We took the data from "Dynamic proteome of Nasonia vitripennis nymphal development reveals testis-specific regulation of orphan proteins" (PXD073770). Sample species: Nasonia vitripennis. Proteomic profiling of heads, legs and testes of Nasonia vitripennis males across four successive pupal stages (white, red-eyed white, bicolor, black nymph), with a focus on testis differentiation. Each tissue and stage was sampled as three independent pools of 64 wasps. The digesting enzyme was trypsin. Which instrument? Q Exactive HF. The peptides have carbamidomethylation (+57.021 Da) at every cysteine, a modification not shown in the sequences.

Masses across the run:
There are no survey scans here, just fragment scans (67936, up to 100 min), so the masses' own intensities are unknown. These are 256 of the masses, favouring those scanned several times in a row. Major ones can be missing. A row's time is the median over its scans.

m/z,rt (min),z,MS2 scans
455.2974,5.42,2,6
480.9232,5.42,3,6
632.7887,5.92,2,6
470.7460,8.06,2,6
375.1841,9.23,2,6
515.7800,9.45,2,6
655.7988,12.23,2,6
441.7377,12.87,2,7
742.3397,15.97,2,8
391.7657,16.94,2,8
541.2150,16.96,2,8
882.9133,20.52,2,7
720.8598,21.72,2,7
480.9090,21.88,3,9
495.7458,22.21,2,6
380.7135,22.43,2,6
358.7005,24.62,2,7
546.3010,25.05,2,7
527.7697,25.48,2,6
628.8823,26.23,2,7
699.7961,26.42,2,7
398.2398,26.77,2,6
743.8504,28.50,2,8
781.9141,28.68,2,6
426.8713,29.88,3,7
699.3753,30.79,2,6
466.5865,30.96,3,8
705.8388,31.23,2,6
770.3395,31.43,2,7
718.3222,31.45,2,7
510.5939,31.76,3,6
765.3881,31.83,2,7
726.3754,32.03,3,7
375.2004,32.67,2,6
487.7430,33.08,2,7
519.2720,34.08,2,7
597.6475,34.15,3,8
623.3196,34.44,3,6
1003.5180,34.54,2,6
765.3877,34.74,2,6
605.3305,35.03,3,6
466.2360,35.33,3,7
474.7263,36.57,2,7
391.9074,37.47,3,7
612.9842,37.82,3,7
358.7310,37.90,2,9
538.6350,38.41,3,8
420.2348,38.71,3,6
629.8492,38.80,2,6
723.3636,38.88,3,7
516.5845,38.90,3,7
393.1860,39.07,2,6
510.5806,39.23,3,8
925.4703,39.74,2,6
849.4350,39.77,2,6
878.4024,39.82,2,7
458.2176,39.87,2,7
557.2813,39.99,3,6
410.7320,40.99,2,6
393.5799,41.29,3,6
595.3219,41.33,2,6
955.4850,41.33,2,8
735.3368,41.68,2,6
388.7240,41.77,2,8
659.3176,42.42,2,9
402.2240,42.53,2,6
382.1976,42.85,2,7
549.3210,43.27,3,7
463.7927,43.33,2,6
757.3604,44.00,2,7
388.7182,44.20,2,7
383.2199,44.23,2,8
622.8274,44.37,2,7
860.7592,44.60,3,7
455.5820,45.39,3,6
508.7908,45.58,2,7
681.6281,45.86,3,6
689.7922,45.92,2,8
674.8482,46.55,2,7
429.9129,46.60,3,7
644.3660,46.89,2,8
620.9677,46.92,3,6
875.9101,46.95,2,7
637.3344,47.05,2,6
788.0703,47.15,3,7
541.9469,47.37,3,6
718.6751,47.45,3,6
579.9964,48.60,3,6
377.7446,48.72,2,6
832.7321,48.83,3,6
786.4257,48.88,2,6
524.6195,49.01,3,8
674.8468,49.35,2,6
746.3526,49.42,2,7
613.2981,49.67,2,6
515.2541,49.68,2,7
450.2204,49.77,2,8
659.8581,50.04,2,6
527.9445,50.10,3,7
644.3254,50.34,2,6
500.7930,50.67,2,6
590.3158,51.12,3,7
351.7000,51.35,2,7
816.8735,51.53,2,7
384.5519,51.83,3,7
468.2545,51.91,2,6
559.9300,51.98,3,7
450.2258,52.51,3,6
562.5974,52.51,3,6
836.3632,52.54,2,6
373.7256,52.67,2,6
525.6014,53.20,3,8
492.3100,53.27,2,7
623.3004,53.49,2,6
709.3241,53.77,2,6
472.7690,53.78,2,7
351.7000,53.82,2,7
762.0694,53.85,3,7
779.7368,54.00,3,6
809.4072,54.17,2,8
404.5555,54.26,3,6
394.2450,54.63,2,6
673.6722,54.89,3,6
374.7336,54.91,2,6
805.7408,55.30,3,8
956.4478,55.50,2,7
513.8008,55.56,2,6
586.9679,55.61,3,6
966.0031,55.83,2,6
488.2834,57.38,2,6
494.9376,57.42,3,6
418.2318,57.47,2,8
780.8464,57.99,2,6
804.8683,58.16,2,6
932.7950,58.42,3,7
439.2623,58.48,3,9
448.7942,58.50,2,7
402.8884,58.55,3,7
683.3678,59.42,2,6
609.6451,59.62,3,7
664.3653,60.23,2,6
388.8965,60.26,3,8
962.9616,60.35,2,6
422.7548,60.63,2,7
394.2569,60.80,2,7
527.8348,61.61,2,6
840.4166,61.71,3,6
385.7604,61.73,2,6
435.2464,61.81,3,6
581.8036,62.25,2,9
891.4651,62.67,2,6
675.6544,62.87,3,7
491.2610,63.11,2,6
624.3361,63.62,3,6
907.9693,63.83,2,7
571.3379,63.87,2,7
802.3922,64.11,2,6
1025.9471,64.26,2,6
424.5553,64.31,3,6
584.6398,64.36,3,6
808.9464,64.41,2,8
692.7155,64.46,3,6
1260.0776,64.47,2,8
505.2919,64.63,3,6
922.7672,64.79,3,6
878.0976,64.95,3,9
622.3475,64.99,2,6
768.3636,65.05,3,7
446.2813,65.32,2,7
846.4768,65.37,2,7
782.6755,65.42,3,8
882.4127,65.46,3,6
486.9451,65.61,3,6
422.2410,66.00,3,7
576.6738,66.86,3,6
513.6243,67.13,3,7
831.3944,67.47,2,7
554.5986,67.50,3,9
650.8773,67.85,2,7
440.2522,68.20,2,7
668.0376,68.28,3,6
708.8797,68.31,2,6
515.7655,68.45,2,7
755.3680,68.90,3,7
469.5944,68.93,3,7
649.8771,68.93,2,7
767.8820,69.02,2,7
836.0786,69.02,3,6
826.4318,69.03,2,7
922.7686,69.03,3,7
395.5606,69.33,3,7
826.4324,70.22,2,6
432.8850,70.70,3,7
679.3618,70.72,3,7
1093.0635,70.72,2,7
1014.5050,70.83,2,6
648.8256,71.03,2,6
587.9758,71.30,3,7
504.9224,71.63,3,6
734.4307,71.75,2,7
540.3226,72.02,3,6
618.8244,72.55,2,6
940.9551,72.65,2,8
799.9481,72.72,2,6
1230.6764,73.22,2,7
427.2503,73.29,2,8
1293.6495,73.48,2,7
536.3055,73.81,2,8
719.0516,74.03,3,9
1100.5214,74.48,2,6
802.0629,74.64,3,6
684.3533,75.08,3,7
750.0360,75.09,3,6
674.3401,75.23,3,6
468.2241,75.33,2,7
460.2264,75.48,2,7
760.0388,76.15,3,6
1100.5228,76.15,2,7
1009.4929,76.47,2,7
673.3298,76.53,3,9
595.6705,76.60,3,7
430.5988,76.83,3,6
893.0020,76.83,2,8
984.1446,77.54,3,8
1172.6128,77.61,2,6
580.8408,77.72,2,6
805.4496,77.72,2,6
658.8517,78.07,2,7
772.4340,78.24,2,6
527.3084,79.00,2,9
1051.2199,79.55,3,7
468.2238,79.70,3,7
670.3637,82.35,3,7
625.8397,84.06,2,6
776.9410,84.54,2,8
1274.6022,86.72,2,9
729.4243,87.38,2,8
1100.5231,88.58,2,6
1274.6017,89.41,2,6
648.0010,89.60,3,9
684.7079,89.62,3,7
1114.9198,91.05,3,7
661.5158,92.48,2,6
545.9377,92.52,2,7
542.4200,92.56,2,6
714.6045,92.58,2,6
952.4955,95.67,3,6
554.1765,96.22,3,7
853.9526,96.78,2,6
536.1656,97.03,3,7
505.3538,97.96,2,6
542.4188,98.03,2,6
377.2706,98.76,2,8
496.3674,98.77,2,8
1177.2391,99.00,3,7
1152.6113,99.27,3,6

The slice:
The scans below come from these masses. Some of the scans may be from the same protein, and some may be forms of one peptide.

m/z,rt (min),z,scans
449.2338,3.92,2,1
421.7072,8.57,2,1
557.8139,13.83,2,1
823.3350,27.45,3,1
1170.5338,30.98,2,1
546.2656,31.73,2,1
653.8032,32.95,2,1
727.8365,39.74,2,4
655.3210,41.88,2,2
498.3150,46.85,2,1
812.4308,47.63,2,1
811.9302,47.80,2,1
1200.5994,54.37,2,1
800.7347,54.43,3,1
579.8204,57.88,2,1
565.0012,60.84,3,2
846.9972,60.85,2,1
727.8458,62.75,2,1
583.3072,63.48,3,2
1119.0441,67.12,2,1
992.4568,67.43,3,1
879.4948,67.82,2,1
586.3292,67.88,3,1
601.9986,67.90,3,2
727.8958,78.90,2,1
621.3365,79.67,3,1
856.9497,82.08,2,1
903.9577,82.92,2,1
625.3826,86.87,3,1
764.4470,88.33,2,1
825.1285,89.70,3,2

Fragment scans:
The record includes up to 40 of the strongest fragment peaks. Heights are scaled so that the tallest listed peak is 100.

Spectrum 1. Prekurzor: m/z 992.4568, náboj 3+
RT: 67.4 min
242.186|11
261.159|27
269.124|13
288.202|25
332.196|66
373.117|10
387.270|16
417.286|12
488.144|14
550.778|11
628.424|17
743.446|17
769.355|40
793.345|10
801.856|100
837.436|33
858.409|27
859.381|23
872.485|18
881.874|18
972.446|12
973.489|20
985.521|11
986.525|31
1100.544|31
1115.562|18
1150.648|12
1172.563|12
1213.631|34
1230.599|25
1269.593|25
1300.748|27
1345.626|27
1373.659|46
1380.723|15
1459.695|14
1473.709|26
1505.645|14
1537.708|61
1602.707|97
Annotated peaks: 801.856 -> y13^2, 1602.707 -> y13, 1373.659 -> b12, 1213.631 -> b11, 986.525 -> y8, 1100.544 -> b10, 1345.626 -> y11, 1230.599 -> y10, 288.202 -> y2, 881.874 -> y14^2, 872.485 -> y7, 1115.562 -> y9, 743.446 -> y6, 387.270 -> y3, 488.144 -> internal PCDD, 1505.645 -> y12, 550.778 -> b10^2, 985.521 -> b9, 242.186 -> b2, 793.345 -> y13-17^2, 373.117 -> internal PCD
Best candidate: LKPTSESLEDLCPCDDENEDQLVIR
Est. probability: 0.99
Also possible: none
Protein: Enhancer of mRNA-decapping protein 4 (A0A7M7QHE3)

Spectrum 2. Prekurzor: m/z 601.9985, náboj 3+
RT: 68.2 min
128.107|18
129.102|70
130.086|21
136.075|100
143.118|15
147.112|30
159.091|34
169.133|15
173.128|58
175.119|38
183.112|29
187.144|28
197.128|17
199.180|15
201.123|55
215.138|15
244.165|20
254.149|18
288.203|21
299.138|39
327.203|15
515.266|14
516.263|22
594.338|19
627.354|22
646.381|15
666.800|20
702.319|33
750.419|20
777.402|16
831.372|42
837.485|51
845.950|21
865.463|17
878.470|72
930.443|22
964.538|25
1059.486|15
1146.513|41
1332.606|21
Annotated peaks: 136.075 -> imm Y, 129.102 -> y1-18, 837.485 -> y7, 147.112 -> y1, 627.354 -> y5, 130.086 -> y1-17, 845.950 -> y15^2, 646.381 -> y11^2, 327.203 -> internal PTK, 143.118 -> a2
Best candidate: LGPMNPTKQPLYGFLK
Est. probability: 0.90
Also possible: none
Protein: Beta-hexosaminidase (100115732, A0A7M7GJ25)

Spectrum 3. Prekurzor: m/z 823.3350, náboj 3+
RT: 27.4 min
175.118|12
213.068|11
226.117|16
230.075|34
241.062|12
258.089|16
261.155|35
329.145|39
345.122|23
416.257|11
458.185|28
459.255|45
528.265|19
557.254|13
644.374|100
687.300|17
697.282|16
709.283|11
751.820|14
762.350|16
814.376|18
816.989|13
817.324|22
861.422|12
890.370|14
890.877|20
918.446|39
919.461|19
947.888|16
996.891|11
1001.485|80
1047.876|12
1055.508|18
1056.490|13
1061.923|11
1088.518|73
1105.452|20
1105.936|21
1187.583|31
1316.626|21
Annotated peaks: 918.446 -> y8, 261.155 -> y2, 345.122 -> b3, 817.324 -> precursor-17^3, 1105.452 -> y19^2, 890.877 -> y15^2+i, 528.265 -> y9^2, 1055.508 -> y9, 687.300 -> y12^2, 258.089 -> b2, 762.350 -> y6, 947.888 -> y16^2, 890.370 -> y15^2, 751.820 -> y13^2, 816.989 -> precursor-18^3, 861.422 -> y7, 1061.923 -> y18^2
Best candidate: CPSNNDNYECSAHGVCNNLNK via the M+1 peak
Est. probability: 0.98
Also possible: none
Protein: EGF-like domain-containing protein (A0A7M7TED8)

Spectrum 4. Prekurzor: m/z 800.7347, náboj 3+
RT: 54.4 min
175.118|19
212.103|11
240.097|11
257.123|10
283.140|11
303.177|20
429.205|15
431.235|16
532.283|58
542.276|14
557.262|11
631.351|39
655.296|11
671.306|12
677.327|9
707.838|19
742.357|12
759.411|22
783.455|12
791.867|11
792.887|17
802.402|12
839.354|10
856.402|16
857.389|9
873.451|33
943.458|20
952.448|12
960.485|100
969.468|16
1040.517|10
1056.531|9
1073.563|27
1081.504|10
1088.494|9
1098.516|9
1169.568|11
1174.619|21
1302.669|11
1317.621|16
Annotated peaks: 960.485 -> y8, 532.283 -> y4, 631.351 -> y5, 873.451 -> y7, 1073.563 -> y9, 759.411 -> y6, 1174.619 -> y10, 303.177 -> y2, 943.458 -> y8-17, 707.838 -> y12-17^2, 175.118 -> y1, 431.235 -> y3, 969.468 -> b9, 856.402 -> b8, 429.205 -> b4, 742.357 -> b7, 952.448 -> b9-17, 671.306 -> b6, 557.262 -> b5, 283.140 -> b3-18, 1302.669 -> y11, 839.354 -> b8-17, 257.123 -> internal QQ, 1081.504 -> b10-17, 1098.516 -> b10, 1056.531 -> y9-17
Best candidate: ATQQQNANIEQTLSNQVTQQR
Est. probability: 0.99
Also possible: none
Protein: Enhancer of mRNA-decapping protein 4 (A0A7M7QHE3)

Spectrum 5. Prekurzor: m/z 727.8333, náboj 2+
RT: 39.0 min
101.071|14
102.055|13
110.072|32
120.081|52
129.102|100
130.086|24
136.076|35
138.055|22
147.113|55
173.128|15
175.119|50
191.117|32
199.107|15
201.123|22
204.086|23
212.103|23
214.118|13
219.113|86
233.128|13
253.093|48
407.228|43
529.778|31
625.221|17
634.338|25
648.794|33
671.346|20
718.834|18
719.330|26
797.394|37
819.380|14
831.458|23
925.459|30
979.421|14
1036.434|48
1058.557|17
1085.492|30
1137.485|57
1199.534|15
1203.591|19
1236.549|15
Annotated peaks: 129.102 -> y1-18, 219.113 -> b2, 1137.485 -> y10, 147.113 -> y1, 120.081 -> imm F, 1036.434 -> y9, 191.117 -> a2, 719.330 -> precursor-18^2+i, 130.086 -> y1-17, 718.834 -> precursor-18^2, 1236.549 -> y11, 819.380 -> y7, 979.421 -> y8, 102.055 -> imm E
Best candidate: FAVTGCDNNSELK
Est. probability: 0.99
Also possible: none
Protein: Enhancer of mRNA-decapping protein 4 (A0A7M7QHE3)

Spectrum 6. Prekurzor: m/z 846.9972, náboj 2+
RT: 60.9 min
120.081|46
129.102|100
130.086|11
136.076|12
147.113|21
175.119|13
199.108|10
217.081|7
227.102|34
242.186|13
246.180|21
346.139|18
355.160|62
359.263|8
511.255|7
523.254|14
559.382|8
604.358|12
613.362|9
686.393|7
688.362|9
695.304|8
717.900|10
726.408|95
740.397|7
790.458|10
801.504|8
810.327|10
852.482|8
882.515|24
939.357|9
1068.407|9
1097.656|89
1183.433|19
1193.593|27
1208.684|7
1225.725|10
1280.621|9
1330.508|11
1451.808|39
Annotated peaks: 129.102 -> y1-18, 726.408 -> y13^2, 1097.656 -> y10, 355.160 -> internal PEQ, 1451.808 -> y13, 227.102 -> internal PE, 246.180 -> y2, 147.113 -> y1, 523.254 -> internal PEQPA, 242.186 -> b2, 604.358 -> y11-18^2, 130.086 -> y1-17, 717.900 -> y13-17^2, 790.458 -> y14^2, 1225.725 -> y11, 199.108 -> internal PE-28, 613.362 -> y11^2, 359.263 -> y3, 559.382 -> y5, 801.504 -> y7, 1208.684 -> y11-17
Best candidate: LKPEQPAQELSLIVK
Est. probability: 0.99
Also possible: none
Protein: CHK kinase-like domain-containing protein (100679580, A0A7M7IUA3)

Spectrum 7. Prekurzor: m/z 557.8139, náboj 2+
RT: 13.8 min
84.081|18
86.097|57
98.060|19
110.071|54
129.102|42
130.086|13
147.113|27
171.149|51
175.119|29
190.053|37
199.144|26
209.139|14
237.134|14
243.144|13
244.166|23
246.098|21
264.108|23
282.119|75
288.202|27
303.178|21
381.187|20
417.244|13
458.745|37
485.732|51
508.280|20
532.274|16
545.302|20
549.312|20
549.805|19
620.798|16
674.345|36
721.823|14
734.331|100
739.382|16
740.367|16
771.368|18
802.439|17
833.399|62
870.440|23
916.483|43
Annotated peaks: 86.097 -> imm L/I, 171.149 -> a2, 916.483 -> y7, 458.745 -> y7^2, 674.345 -> y5, 175.119 -> y1, 199.144 -> b2, 303.178 -> y2, 545.302 -> y4, 508.280 -> y8^2, 84.081 -> imm K-17, 802.439 -> y6
Best candidate: VVNKELEQR
Est. probability: 0.99
Also possible: none
Protein: Enhancer of mRNA-decapping protein 4 (A0A7M7QHE3)
Likely co-fragmented peptide: GSHVSDDEIR [z=2] - 282.119 -> b3, 288.202 -> y2, 381.187 -> b4, 417.244 -> y3, 532.274 -> y4, 734.331 -> y6, 833.399 -> y7

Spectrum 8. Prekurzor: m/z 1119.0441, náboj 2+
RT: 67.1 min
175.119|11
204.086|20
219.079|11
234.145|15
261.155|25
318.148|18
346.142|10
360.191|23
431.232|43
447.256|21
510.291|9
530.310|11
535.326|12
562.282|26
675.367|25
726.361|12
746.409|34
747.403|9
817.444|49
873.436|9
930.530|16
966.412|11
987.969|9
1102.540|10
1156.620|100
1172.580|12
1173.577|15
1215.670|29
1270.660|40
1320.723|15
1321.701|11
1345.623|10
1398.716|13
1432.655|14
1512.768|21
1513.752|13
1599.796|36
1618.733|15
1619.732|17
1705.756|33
Annotated peaks: 1156.620 -> y11, 817.444 -> y8, 1270.660 -> y12, 1599.796 -> y15, 746.409 -> y7, 562.282 -> y5, 261.155 -> y2, 675.367 -> y6, 1512.768 -> y14, 447.256 -> y4, 930.530 -> y9, 1398.716 -> y13, 966.412 -> b9
Best candidate: GYSESLSNQNPEIAALDSVNK via the M+1 peak
Est. probability: 0.99
Also possible: none
Protein: EGF-like domain-containing protein (A0A7M7TED8)

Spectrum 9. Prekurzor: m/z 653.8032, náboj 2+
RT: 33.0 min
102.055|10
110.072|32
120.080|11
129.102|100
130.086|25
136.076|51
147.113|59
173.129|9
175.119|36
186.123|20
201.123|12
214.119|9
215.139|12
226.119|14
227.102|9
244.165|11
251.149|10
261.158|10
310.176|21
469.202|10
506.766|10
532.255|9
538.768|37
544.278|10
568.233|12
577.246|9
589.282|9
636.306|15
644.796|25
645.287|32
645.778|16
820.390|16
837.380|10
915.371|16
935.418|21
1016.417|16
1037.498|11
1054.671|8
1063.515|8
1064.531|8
Annotated peaks: 129.102 -> y1-18, 147.113 -> y1, 136.076 -> imm Y, 645.287 -> precursor-17^2, 644.796 -> precursor-18^2, 130.086 -> y1-17, 935.418 -> y7, 310.176 -> y2, 820.390 -> y6, 120.080 -> imm F, 544.278 -> y4, 102.055 -> a1, 469.202 -> b4-18, 589.282 -> y9^2, 532.255 -> y8^2, 1063.515 -> y8
Best candidate: ENKDFEAYYK
Est. probability: 0.99
Also possible: none
Protein: tRNA (cytosine(34)-C(5))-methyltransferase (A0A7M7Q6Y7)

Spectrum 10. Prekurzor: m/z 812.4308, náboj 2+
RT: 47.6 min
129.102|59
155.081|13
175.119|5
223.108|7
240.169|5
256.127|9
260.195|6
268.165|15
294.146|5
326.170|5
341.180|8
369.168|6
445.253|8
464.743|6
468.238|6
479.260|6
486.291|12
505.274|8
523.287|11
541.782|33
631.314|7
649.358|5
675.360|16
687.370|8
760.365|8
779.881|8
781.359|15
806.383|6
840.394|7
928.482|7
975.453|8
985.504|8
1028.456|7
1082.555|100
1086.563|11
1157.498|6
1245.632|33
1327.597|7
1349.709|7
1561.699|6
Annotated peaks: 1082.555 -> y11, 541.782 -> y11^2, 675.360 -> y14^2, 268.165 -> internal PGL, 155.081 -> b2-18, 523.287 -> b6-18, 256.127 -> b3-18, 985.504 -> y10, 445.253 -> y4, 631.314 -> y6, 928.482 -> y9, 1349.709 -> y14, 464.743 -> y9^2, 175.119 -> y1
Best candidate: ATTPGLPGPTVADAQAR via the M+1 peak
Est. probability: 0.90
Also possible: none
Protein: Enhancer of mRNA-decapping protein 4 (A0A7M7QHE3)

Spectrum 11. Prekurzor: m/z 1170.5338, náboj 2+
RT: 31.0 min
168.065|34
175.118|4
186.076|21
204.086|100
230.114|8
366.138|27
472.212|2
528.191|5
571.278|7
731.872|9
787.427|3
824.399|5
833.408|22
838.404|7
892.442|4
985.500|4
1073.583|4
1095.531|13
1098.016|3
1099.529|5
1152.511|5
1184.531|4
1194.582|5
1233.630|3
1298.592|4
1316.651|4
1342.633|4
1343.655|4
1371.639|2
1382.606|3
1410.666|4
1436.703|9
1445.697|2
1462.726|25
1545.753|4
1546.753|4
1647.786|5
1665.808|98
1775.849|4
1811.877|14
Annotated peaks: 204.086 -> HexNAc, 1665.808 -> Y1, 168.065 -> HexNAc-2H2O, 366.138 -> HexHexNAc, 1462.726 -> Y0, 833.408 -> Y1^2, 186.076 -> HexNAc-H2O, 1811.877 -> Y1+Fuc, 731.872 -> Y0^2, 230.114 -> b2, 571.278 -> b6, 528.191 -> Hex2HexNAc, 892.442 -> y8, 1343.655 -> y13-18, 1316.651 -> b13, 1298.592 -> b13-18, 1233.630 -> y12, 472.212 -> b5
Best candidate: TQGGQVGSIN[+876.3223]CTIK via the M+1 peak
Est. probability: 0.90
Also possible: none
Protein: Tetraspanin (100121443, A0A7M7GA53)

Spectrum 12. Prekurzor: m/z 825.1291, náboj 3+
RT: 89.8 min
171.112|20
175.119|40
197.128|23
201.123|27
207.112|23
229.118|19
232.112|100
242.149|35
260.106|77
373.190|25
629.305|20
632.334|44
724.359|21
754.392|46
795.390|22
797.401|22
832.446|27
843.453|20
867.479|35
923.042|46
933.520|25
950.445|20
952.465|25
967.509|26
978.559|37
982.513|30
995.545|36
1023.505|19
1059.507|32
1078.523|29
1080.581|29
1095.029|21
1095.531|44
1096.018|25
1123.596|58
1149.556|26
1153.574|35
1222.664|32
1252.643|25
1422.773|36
Annotated peaks: 232.112 -> a2, 260.106 -> b2, 1123.596 -> y10, 923.042 -> y17^2, 754.392 -> y7, 175.119 -> y1, 978.559 -> y18-17^2, 995.545 -> y9, 1422.773 -> y13, 242.149 -> internal LQ, 867.479 -> y8, 1222.664 -> y11, 201.123 -> internal LS, 373.190 -> b3, 197.128 -> internal PV, 171.112 -> internal LG, 629.305 -> b5
Best candidate: CVLQQPVLLSLVQQLSANLGHR
Est. probability: 0.90
Also possible: none
Protein: Enhancer of mRNA-decapping protein 4 (A0A7M7QHE3)
Likely co-fragmented peptide: LIAEHQAVAFMLADMSIGVETAR [z=3] - 632.334 -> y6, 832.446 -> y8, 933.520 -> b9, 1078.523 -> y10, 1080.581 -> b10, 1149.556 -> y11

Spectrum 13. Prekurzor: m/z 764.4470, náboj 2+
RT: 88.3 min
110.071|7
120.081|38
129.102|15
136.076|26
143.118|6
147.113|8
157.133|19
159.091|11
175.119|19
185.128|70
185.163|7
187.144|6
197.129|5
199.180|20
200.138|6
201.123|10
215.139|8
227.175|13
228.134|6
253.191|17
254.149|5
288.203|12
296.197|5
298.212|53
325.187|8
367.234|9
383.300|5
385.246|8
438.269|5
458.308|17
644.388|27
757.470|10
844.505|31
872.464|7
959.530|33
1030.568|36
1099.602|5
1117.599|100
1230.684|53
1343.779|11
Annotated peaks: 1117.599 -> y10, 185.128 -> b2, 1230.684 -> y11, 298.212 -> b3, 1030.568 -> y9, 959.530 -> y8, 844.505 -> y7, 644.388 -> y5, 199.180 -> internal IL-28, 175.119 -> y1, 157.133 -> a2, 458.308 -> y4, 227.175 -> internal IL, 288.203 -> y2, 159.091 -> imm W, 1343.779 -> y12, 757.470 -> y6, 201.123 -> internal LS, 385.246 -> internal AILS
Best candidate: IAILSADSIWGILR
Est. probability: 0.99
Also possible: none
Protein: Beta-hexosaminidase (100115732, A0A7M7GJ25)

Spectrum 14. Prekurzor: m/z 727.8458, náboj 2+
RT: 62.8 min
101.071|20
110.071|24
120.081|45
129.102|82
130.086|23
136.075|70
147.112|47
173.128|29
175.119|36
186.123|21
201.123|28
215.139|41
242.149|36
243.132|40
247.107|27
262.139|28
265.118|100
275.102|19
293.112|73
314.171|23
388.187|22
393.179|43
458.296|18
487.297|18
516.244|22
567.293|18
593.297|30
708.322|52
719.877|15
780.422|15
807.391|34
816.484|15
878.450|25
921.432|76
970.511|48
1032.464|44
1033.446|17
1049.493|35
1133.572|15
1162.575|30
Annotated peaks: 265.118 -> a2, 129.102 -> y1-18, 921.432 -> y8, 293.112 -> b2, 136.075 -> imm Y, 708.322 -> y6, 147.112 -> y1, 1032.464 -> y9-17, 393.179 -> y3, 242.149 -> internal LQ, 1049.493 -> y9, 807.391 -> y7, 1162.575 -> y10, 593.297 -> y5, 173.128 -> internal SI-28, 201.123 -> internal SI, 262.139 -> y2, 130.086 -> y1-17, 516.244 -> b4-18, 388.187 -> b3-18, 101.071 -> imm Q, 275.102 -> b2-18
Best candidate: EYLQNVDSIMDK
Est. probability: 0.99
Also possible: none
Protein: Enhancer of mRNA-decapping protein 4 (A0A7M7QHE3)

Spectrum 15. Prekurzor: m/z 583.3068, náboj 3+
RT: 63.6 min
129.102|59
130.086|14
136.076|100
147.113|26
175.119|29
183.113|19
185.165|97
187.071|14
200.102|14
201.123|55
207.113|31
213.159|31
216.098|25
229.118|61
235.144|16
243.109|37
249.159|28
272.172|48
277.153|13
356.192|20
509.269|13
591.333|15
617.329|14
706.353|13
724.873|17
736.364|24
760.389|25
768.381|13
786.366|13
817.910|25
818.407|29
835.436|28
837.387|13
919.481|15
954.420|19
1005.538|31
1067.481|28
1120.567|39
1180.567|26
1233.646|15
Annotated peaks: 229.118 -> b2, 129.102 -> y1-18, 201.123 -> a2, 1120.567 -> y10, 1005.538 -> y9, 818.407 -> y7-17, 835.436 -> y7, 147.113 -> y1, 760.389 -> y14^2, 817.910 -> y15^2, 736.364 -> y6, 724.873 -> y13^2, 1233.646 -> y11, 617.329 -> y11^2, 130.086 -> y1-17
Best candidate: IDASQIDGIVKDNMTK
Est. probability: 0.90
Also possible: none
Protein: Enhancer of mRNA-decapping protein 4 (A0A7M7QHE3)

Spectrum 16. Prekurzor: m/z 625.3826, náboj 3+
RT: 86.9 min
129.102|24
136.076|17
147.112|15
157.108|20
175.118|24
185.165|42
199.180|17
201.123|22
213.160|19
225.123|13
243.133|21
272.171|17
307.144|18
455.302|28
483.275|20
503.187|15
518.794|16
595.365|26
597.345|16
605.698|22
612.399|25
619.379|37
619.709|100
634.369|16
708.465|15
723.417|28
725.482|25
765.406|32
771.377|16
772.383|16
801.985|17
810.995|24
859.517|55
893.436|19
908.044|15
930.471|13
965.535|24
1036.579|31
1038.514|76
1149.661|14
Annotated peaks: 619.709 -> precursor-17^3, 859.517 -> y16^2, 185.165 -> internal VL-28, 619.379 -> precursor-18^3, 1036.579 -> b10, 455.302 -> y8^2, 723.417 -> b7, 595.365 -> y5-17, 612.399 -> y5, 725.482 -> y6, 175.118 -> y1, 965.535 -> b9, 810.995 -> y15^2, 243.133 -> internal LE, 483.275 -> b9^2, 157.108 -> y1-18, 213.160 -> internal VL, 801.985 -> b15^2, 272.171 -> y2, 518.794 -> b10^2, 708.465 -> y6-17, 1149.661 -> b11, 225.123 -> internal LE-18
Best candidate: RPGLEAVLEALLALRPR
Est. probability: 0.99
Also possible: none
Protein: CHK kinase-like domain-containing protein (100679580, A0A7M7IUA3)

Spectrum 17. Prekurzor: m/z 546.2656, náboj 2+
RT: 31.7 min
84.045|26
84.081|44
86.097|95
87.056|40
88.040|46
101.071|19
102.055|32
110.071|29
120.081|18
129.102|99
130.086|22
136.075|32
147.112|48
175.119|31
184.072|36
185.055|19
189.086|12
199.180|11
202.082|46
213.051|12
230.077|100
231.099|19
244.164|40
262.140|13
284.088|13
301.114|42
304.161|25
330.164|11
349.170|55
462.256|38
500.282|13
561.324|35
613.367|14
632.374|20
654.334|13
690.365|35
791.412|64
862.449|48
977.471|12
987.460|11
Annotated peaks: 230.077 -> b2, 129.102 -> y1-18, 86.097 -> imm L/I, 791.412 -> y7, 349.170 -> y3, 147.112 -> y1, 862.449 -> y8, 202.082 -> a2, 88.040 -> imm D, 84.081 -> imm K-17, 301.114 -> b3, 87.056 -> a1, 462.256 -> y4, 561.324 -> y5, 690.365 -> y6, 102.055 -> imm E, 84.045 -> imm E-18, 130.086 -> y1-17, 262.140 -> y2, 284.088 -> b3-17, 213.051 -> b2-17, 977.471 -> y9, 330.164 -> internal TEV
Best candidate: NDATEVLSDK
Est. probability: 0.99
Also possible: none
Protein: Tetraspanin (100121443, A0A7M7GA53)

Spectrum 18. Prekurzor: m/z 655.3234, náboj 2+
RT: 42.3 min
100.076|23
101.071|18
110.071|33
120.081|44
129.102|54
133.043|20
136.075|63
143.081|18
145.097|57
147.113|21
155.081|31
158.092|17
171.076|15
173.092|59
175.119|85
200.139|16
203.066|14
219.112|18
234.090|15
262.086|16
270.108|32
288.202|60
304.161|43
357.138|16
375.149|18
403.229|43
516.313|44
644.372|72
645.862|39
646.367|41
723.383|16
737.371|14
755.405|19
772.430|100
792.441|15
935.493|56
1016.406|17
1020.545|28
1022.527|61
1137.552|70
Annotated peaks: 772.430 -> y6, 175.119 -> y1, 644.372 -> y5, 1137.552 -> y9, 136.075 -> imm Y, 1022.527 -> y8, 173.092 -> b2, 145.097 -> a2, 935.493 -> y7, 516.313 -> y4, 304.161 -> y2, 403.229 -> y3, 270.108 -> b3-18, 155.081 -> b2-18, 755.405 -> y6-17, 375.149 -> b4, 101.071 -> imm Q, 158.092 -> y1-17, 357.138 -> b4-18, 203.066 -> internal DS
Best candidate: ATDSYQQLVER
Est. probability: 0.99
Also possible: none
Protein: CHK kinase-like domain-containing protein (100679580, A0A7M7IUA3)

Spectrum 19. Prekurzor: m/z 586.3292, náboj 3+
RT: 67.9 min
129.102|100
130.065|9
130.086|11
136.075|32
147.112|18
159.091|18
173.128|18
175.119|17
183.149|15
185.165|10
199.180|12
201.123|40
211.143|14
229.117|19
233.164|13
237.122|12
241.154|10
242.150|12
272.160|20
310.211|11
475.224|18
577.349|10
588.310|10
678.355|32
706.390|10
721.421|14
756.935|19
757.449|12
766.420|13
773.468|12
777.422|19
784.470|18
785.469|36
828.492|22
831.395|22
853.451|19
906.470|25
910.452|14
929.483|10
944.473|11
Annotated peaks: 129.102 -> y1-18, 678.355 -> y6, 906.470 -> y8, 777.422 -> y7, 159.091 -> imm W, 147.112 -> y1, 211.143 -> b2-17, 130.086 -> y1-17
Best candidate: VKPIVWQEVFNNGVK
Est. probability: 0.90
Also possible: none
Protein: Beta-hexosaminidase (100115732, A0A7M7GJ25)
Likely co-fragmented peptide: DLLDQIGEGGR [z=2] - 175.119 -> y1, 229.117 -> b2, 475.224 -> y5, 588.310 -> y6, 831.395 -> y8, 944.473 -> y9

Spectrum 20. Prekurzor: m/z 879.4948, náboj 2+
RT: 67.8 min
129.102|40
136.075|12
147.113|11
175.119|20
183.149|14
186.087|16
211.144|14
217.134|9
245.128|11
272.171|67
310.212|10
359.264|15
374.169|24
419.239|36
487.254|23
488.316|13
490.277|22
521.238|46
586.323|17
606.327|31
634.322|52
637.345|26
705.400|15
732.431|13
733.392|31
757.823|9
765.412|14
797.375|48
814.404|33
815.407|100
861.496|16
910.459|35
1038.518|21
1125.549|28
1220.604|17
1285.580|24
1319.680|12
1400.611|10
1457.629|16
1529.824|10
Annotated peaks: 129.102 -> y1-18, 1220.604 -> y10, 211.144 -> b2-17, 765.412 -> y13^2, 1319.680 -> y11, 147.113 -> y1, 1529.824 -> y13
Best candidate: VKPIVWQEVFNNGVK via the M+1 peak
Est. probability: 0.80
Also possible: none
Protein: Beta-hexosaminidase (100115732, A0A7M7GJ25), if the peptide is right

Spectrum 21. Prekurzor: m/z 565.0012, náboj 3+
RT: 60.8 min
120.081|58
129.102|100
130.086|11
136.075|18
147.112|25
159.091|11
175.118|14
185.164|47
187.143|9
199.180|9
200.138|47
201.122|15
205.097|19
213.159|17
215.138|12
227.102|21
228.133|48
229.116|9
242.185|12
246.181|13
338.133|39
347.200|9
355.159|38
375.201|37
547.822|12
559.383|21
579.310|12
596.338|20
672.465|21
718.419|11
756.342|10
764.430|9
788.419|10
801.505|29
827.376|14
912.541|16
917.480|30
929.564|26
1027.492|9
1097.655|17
The same neutral mass as scan 6, at another charge and at about the same time. The peaks in common include scan 6's b2, y1, y2, y5, y7 and y10.
Annotated peaks: 129.102 -> y1-18, 355.159 -> internal PEQ, 801.505 -> y7, 929.564 -> y8, 147.112 -> y1, 559.383 -> y5, 672.465 -> y6, 596.338 -> b5, 1097.655 -> y10, 912.541 -> y8-17, 246.181 -> y2, 242.185 -> b2, 579.310 -> b5-17, 130.086 -> y1-17, 347.200 -> b6^2, 764.430 -> b7
Best candidate: LKPEQPAQELSLIVK
Est. probability: 0.99
Also possible: none
Protein: CHK kinase-like domain-containing protein (100679580, A0A7M7IUA3)

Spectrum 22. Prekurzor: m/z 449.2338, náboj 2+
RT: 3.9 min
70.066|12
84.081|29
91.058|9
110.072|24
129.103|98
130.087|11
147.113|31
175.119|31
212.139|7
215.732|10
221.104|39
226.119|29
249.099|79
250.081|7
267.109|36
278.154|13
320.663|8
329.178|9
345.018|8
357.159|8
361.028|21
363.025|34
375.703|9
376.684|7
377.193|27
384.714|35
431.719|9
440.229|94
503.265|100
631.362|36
Annotated peaks: 503.265 -> y4, 129.103 -> y1-18, 440.229 -> precursor-18^2, 249.099 -> b2-18, 267.109 -> b2, 631.362 -> y5, 384.714 -> y6^2, 147.113 -> y1, 84.081 -> imm K-17, 226.119 -> internal PQ, 377.193 -> b3-18, 110.072 -> imm H, 278.154 -> y2, 70.066 -> imm P, 130.087 -> y1-17, 357.159 -> internal PQM
Best candidate: EHKPQMK
Est. probability: 0.99
Also possible: none
Protein: EGF-like domain-containing protein (A0A7M7TED8)

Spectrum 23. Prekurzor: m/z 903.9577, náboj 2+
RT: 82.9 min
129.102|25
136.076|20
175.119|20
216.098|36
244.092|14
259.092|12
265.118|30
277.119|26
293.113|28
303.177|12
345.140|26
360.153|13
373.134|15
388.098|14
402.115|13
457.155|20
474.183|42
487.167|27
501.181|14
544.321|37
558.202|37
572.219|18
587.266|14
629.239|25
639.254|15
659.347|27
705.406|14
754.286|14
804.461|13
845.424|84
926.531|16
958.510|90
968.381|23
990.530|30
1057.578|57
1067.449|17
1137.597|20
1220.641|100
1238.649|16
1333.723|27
Annotated peaks: 1220.641 -> y9, 958.510 -> y7, 845.424 -> y6, 1057.578 -> y8, 474.183 -> b4, 544.321 -> y4, 216.098 -> b2, 659.347 -> y5, 1333.723 -> y10, 345.140 -> b3, 457.155 -> b4-17, 175.119 -> y1, 136.076 -> imm Y, 373.134 -> internal NEE, 587.266 -> b5, 244.092 -> internal NE, 259.092 -> internal EE, 303.177 -> y2
Best candidate: TNEEIYVIWDQIQR
Est. probability: 0.99
Also possible: none
Protein: Tetraspanin (100121443, A0A7M7GA53)
Likely co-fragmented peptide: EYFETFGEVLM[+15.9949]AQVK [z=2] - 293.113 -> b2, 804.461 -> y7, 990.530 -> y9, 1137.597 -> y10, 1238.649 -> y11

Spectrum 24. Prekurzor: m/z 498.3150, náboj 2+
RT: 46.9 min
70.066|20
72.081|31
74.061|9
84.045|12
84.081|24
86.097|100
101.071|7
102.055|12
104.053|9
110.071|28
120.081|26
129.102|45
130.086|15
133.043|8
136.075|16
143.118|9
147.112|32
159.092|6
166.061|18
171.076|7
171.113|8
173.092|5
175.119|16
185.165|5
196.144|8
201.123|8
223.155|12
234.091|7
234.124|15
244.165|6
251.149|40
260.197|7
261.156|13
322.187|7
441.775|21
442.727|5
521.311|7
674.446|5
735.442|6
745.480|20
Annotated peaks: 86.097 -> imm L/I, 129.102 -> y1-18, 251.149 -> b2, 147.112 -> y1, 110.071 -> imm H, 84.081 -> imm K-17, 441.775 -> y8^2, 745.480 -> y7, 130.086 -> y1-17, 223.155 -> a2, 74.061 -> imm T, 201.123 -> internal LS, 260.197 -> y2, 322.187 -> b3, 674.446 -> y6
Best candidate: LHALSLTLK
Est. probability: 0.99
Also possible: none
Protein: CHK kinase-like domain-containing protein (100679580, A0A7M7IUA3)

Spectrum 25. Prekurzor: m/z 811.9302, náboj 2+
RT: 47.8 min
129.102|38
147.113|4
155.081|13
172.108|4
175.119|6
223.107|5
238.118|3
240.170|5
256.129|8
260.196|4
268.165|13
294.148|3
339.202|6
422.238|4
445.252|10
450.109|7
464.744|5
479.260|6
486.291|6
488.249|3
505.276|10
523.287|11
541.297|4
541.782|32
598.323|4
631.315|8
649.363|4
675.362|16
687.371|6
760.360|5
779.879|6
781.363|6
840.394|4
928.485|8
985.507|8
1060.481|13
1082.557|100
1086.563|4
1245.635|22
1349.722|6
Annotated peaks: 1082.557 -> y11, 541.782 -> y11^2, 675.362 -> y14^2, 268.165 -> internal PGL, 155.081 -> b2-18, 523.287 -> b6-18, 445.252 -> y4, 256.129 -> b3-18, 985.507 -> y10, 928.485 -> y9, 631.315 -> y6, 1349.722 -> y14, 175.119 -> y1, 464.744 -> y9^2, 422.238 -> internal PGLPG, 598.323 -> y12^2, 541.297 -> b6
Best candidate: ATTPGLPGPTVADAQAR
Est. probability: 0.99
Also possible: none
Protein: Enhancer of mRNA-decapping protein 4 (A0A7M7QHE3)

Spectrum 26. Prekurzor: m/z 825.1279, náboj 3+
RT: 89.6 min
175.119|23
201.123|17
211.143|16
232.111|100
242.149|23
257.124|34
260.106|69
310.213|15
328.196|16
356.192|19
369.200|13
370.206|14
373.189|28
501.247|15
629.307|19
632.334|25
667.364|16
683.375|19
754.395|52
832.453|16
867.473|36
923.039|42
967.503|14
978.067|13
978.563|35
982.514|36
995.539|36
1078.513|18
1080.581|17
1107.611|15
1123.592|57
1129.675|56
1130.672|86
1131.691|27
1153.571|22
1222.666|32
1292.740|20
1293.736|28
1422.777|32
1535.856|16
Same precursor as scan 12 and at about the same time. The peaks in common include scan 12's y1, y7, y8, y9, y10, y11, y13 and y17^2.
Annotated peaks: 232.111 -> a2, 260.106 -> b2, 1123.592 -> y10, 754.395 -> y7, 923.039 -> y17^2, 867.473 -> y8, 995.539 -> y9, 978.563 -> y18-17^2, 257.124 -> internal QQ, 1422.777 -> y13, 1222.666 -> y11, 373.189 -> b3, 175.119 -> y1, 242.149 -> internal LQ, 629.307 -> b5, 356.192 -> internal VQQ, 201.123 -> internal LS, 667.364 -> y6, 1535.856 -> y14, 501.247 -> b4, 310.213 -> internal PVL, 370.206 -> internal LQQ, 369.200 -> y3, 978.067 -> y18-18^2
Best candidate: CVLQQPVLLSLVQQLSANLGHR
Est. probability: 0.99
Also possible: none
Protein: Enhancer of mRNA-decapping protein 4 (A0A7M7QHE3)
Likely co-fragmented peptide: LIAEHQAVAFMLADMSIGVETAR [z=3] - 632.334 -> y6, 832.453 -> y8, 1078.513 -> y10, 1080.581 -> b10

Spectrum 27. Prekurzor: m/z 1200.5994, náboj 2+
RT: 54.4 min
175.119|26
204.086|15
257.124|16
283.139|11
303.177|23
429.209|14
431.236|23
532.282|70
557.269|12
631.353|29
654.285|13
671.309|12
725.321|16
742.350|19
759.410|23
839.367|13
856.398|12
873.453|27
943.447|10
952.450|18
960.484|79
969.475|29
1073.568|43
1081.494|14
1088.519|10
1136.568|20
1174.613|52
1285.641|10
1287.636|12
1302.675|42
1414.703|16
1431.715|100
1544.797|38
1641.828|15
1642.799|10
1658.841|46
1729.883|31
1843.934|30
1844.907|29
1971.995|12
Same neutral mass as scan 4, at another charge and at about the same time. Shared peaks include scan 4's y4, y5, y6, y7, y8, y9, y10 and y11.
Annotated peaks: 1431.715 -> y12, 960.484 -> y8, 532.282 -> y4, 1174.613 -> y10, 1658.841 -> y14, 1073.568 -> y9, 1302.675 -> y11, 1544.797 -> y13, 1729.883 -> y15, 1843.934 -> y16, 631.353 -> y5, 969.475 -> b9, 873.453 -> y7, 175.119 -> y1, 303.177 -> y2, 431.236 -> y3, 759.410 -> y6, 742.350 -> b7, 952.450 -> b9-17, 725.321 -> b7-17, 257.124 -> internal QQ, 1414.703 -> y12-17, 1641.828 -> y14-17, 1081.494 -> b10-17, 429.209 -> b4, 654.285 -> b6-17, 839.367 -> b8-17, 557.269 -> b5, 1971.995 -> y17, 856.398 -> b8, 671.309 -> b6, 283.139 -> b3-18, 1285.641 -> y11-17
Best candidate: ATQQQNANIEQTLSNQVTQQR
Est. probability: 0.99
Also possible: none
Protein: Enhancer of mRNA-decapping protein 4 (A0A7M7QHE3)

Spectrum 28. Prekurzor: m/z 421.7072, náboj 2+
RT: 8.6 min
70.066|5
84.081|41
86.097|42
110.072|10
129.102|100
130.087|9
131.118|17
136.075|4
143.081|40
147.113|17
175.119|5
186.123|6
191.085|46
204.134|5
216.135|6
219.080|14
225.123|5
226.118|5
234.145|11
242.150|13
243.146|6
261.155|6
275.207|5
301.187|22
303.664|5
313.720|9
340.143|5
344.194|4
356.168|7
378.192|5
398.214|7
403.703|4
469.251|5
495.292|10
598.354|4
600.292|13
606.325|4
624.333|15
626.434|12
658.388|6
Annotated peaks: 129.102 -> y1-18, 191.085 -> a2, 84.081 -> imm K-17, 147.113 -> y1, 624.333 -> y5, 219.080 -> b2, 495.292 -> y4, 130.087 -> y1-17, 275.207 -> y2, 303.664 -> y5-18^2, 340.143 -> b6-17^2, 378.192 -> y6^2, 606.325 -> y5-18, 136.075 -> imm Y
Best candidate: SMEGYKK
Est. probability: 0.90
Also possible: none
Protein: Tetraspanin (100121443, A0A7M7GA53)

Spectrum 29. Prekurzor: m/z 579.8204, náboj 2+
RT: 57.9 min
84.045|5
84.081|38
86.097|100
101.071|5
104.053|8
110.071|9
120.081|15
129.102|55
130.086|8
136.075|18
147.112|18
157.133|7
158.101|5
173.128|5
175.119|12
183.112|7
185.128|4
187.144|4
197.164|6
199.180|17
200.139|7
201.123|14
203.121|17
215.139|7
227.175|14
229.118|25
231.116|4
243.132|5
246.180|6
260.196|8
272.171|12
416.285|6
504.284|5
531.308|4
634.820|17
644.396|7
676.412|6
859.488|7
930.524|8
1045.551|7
Compared with scan 15, this peptide measures about 589.27 Da lighter. The peaks in common include scan 15's b2 and y1. Moved by the same mass: scan 15's y10 to 531.308 (y5 here).
Annotated peaks: 86.097 -> imm L/I, 129.102 -> y1-18, 84.081 -> imm K-17, 229.118 -> b2, 147.112 -> y1, 201.123 -> a2, 130.086 -> y1-17, 930.524 -> y9, 1045.551 -> y10, 859.488 -> y8, 644.396 -> y6, 246.180 -> y2, 416.285 -> y4, 84.045 -> imm Q-17, 101.071 -> imm Q, 531.308 -> y5
Best candidate: IDASQIDGIVK
Est. probability: 0.99
Also possible: none
Protein: Enhancer of mRNA-decapping protein 4 (A0A7M7QHE3)

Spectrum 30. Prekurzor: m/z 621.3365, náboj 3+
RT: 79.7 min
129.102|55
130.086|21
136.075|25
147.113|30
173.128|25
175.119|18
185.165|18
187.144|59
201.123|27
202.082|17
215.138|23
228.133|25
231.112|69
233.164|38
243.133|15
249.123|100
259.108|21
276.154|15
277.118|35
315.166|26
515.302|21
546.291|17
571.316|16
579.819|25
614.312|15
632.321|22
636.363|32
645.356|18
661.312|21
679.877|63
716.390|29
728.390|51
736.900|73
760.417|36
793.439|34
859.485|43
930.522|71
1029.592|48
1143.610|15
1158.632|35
Annotated peaks: 249.123 -> a2, 736.900 -> y13^2, 930.522 -> y8, 679.877 -> y12^2, 129.102 -> y1-18, 1029.592 -> y9, 859.485 -> y7, 760.417 -> y6, 277.118 -> b2, 1158.632 -> y10, 793.439 -> y14^2, 636.363 -> y11^2, 147.113 -> y1, 201.123 -> internal SL, 315.166 -> internal LNS, 579.819 -> y10^2, 173.128 -> internal SL-28, 228.133 -> internal LN, 215.138 -> internal LE-28, 632.321 -> y5, 259.108 -> b2-18, 515.302 -> y9^2, 130.086 -> y1-17, 202.082 -> internal NS, 243.133 -> internal LE, 276.154 -> y2, 614.312 -> y5-18
Best candidate: EFLNSLEVAVKENIEK
Est. probability: 0.99
Also possible: none
Protein: Enhancer of mRNA-decapping protein 4 (A0A7M7QHE3)

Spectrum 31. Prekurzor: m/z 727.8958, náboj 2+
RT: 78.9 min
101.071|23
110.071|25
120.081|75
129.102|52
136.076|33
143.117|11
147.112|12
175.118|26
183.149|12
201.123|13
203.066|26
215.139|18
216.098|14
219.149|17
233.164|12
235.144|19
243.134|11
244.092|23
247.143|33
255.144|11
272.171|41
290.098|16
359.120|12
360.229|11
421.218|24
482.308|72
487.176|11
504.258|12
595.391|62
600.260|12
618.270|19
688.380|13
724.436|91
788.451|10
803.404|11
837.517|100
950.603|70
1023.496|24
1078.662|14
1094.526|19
Annotated peaks: 837.517 -> y7, 724.436 -> y6, 482.308 -> y4, 950.603 -> y8, 595.391 -> y5, 272.171 -> y2, 203.066 -> b2, 175.118 -> y1, 101.071 -> imm Q, 618.270 -> b6, 215.139 -> internal IE-28, 290.098 -> b3, 1078.662 -> y9, 216.098 -> internal SQ, 359.120 -> b4-18, 600.260 -> b6-18, 255.144 -> y2-17, 487.176 -> b5-18, 243.134 -> internal IE
Best candidate: SDSSQLIELPIPR
Est. probability: 0.99
Also possible: none
Protein: CHK kinase-like domain-containing protein (100679580, A0A7M7IUA3)

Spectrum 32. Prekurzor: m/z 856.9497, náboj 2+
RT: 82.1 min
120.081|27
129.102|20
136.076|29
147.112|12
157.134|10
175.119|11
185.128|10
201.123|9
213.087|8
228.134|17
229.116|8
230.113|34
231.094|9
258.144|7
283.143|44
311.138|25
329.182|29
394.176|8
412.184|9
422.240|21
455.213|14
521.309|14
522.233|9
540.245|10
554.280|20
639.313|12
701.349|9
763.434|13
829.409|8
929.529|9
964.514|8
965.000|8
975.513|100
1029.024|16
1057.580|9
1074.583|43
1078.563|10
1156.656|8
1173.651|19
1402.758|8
Annotated peaks: 975.513 -> y8, 283.143 -> a2, 1074.583 -> y9, 230.113 -> internal TQ, 329.182 -> internal TQV, 136.076 -> imm Y, 120.081 -> imm F, 311.138 -> b2, 422.240 -> y3, 129.102 -> y1-18, 554.280 -> internal PDLEV, 1173.651 -> y10, 228.134 -> internal QV, 521.309 -> y4, 455.213 -> internal PDLE, 763.434 -> y6, 147.112 -> y1, 639.313 -> b5, 540.245 -> b4, 701.349 -> internal PDLEVF, 412.184 -> b3, 522.233 -> b4-18, 201.123 -> internal DL-28, 394.176 -> b3-18, 229.116 -> internal DL, 1402.758 -> y12, 213.087 -> internal PD, 258.144 -> y2-17
Best candidate: FYTQVVPDLEVFQK
Est. probability: 0.99
Also possible: none
Protein: CHK kinase-like domain-containing protein (100679580, A0A7M7IUA3)

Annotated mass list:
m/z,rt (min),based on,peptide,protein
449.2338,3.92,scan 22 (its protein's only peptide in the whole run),EHKPQMK,EGF-like domain-containing protein (A0A7M7TED8) (rests on one peptide)
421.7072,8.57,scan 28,SMEGYKK,Tetraspanin (A0A7M7GA53)
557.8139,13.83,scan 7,VVNKELEQR,Enhancer of mRNA-decapping protein 4 (A0A7M7QHE3)
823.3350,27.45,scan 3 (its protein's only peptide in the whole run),CPSNNDNYECSAHGVCNNLNK via the M+1 peak,EGF-like domain-containing protein (A0A7M7TED8) (rests on one peptide)
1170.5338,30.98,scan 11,TQGGQVGSIN[+876.3223]CTIK via the M+1 peak,Tetraspanin (A0A7M7GA53)
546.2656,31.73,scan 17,NDATEVLSDK,Tetraspanin (A0A7M7GA53)
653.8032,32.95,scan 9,ENKDFEAYYK,tRNA (cytosine(34)-C(5))-methyltransferase (A0A7M7Q6Y7)
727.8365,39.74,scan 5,FAVTGCDNNSELK,Enhancer of mRNA-decapping protein 4 (A0A7M7QHE3)
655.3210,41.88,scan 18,ATDSYQQLVER,CHK kinase-like domain-containing protein (A0A7M7IUA3)
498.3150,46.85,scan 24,LHALSLTLK,CHK kinase-like domain-containing protein (A0A7M7IUA3)
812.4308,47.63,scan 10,ATTPGLPGPTVADAQAR via the M+1 peak,Enhancer of mRNA-decapping protein 4 (A0A7M7QHE3)
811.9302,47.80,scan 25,ATTPGLPGPTVADAQAR,Enhancer of mRNA-decapping protein 4 (A0A7M7QHE3)
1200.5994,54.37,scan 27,ATQQQNANIEQTLSNQVTQQR,Enhancer of mRNA-decapping protein 4 (A0A7M7QHE3)
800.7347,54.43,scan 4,ATQQQNANIEQTLSNQVTQQR,Enhancer of mRNA-decapping protein 4 (A0A7M7QHE3)
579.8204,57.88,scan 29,IDASQIDGIVK,Enhancer of mRNA-decapping protein 4 (A0A7M7QHE3)
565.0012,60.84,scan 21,LKPEQPAQELSLIVK,CHK kinase-like domain-containing protein (A0A7M7IUA3)
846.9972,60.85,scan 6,LKPEQPAQELSLIVK,CHK kinase-like domain-containing protein (A0A7M7IUA3)
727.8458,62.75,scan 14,EYLQNVDSIMDK,Enhancer of mRNA-decapping protein 4 (A0A7M7QHE3)
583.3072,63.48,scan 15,IDASQIDGIVKDNMTK,Enhancer of mRNA-decapping protein 4 (A0A7M7QHE3)
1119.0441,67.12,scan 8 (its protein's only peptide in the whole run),GYSESLSNQNPEIAALDSVNK via the M+1 peak,EGF-like domain-containing protein (A0A7M7TED8) (rests on one peptide)
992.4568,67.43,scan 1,LKPTSESLEDLCPCDDENEDQLVIR,Enhancer of mRNA-decapping protein 4 (A0A7M7QHE3)
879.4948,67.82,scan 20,VKPIVWQEVFNNGVK via the M+1 peak (uncertain),"Beta-hexosaminidase (A0A7M7GJ25), if the peptide is right"
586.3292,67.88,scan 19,VKPIVWQEVFNNGVK,Beta-hexosaminidase (A0A7M7GJ25)
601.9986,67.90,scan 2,LGPMNPTKQPLYGFLK,Beta-hexosaminidase (A0A7M7GJ25)
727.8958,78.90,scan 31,SDSSQLIELPIPR,CHK kinase-like domain-containing protein (A0A7M7IUA3)
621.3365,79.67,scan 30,EFLNSLEVAVKENIEK,Enhancer of mRNA-decapping protein 4 (A0A7M7QHE3)
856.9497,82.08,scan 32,FYTQVVPDLEVFQK,CHK kinase-like domain-containing protein (A0A7M7IUA3)
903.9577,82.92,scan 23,TNEEIYVIWDQIQR,Tetraspanin (A0A7M7GA53)
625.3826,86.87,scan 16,RPGLEAVLEALLALRPR,CHK kinase-like domain-containing protein (A0A7M7IUA3)
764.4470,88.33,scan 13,IAILSADSIWGILR,Beta-hexosaminidase (A0A7M7GJ25)
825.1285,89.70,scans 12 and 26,CVLQQPVLLSLVQQLSANLGHR,Enhancer of mRNA-decapping protein 4 (A0A7M7QHE3)

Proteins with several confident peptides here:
- Scans 1, 4, 5, 7, 10, 12, 14, 15, 25, 26, 27, 29 and 30: 10 peptides of Enhancer of mRNA-decapping protein 4 (A0A7M7QHE3). These scans cover residues 95-103, 308-320, 409-433, 720-756, 775-790, 850-861, 923-939 and 990-1011 of its 1078 residues.
- Scans 2, 13 and 19: 3 peptides of Beta-hexosaminidase (100115732, A0A7M7GJ25). These scans cover residues 144-157, 308-323 and 389-403 of its 542 residues. Scan 20 may belong here too.
- Scans 3, 8 and 22: 3 peptides of EGF-like domain-containing protein (A0A7M7TED8). These scans cover residues 45-65, 178-198 and 210-216 of its 612 residues.
- Scans 6, 16, 18, 21, 24, 31 and 32: 6 peptides of CHK kinase-like domain-containing protein (100679580, A0A7M7IUA3). These scans cover residues 65-79, 103-116, 120-132, 189-197, 217-227 and 239-255 of its 423 residues.
- Scans 11, 17, 23 and 28: 4 peptides of Tetraspanin (100121443, A0A7M7GA53). These scans cover residues 113-122, 126-146 and 179-192 of its 250 residues.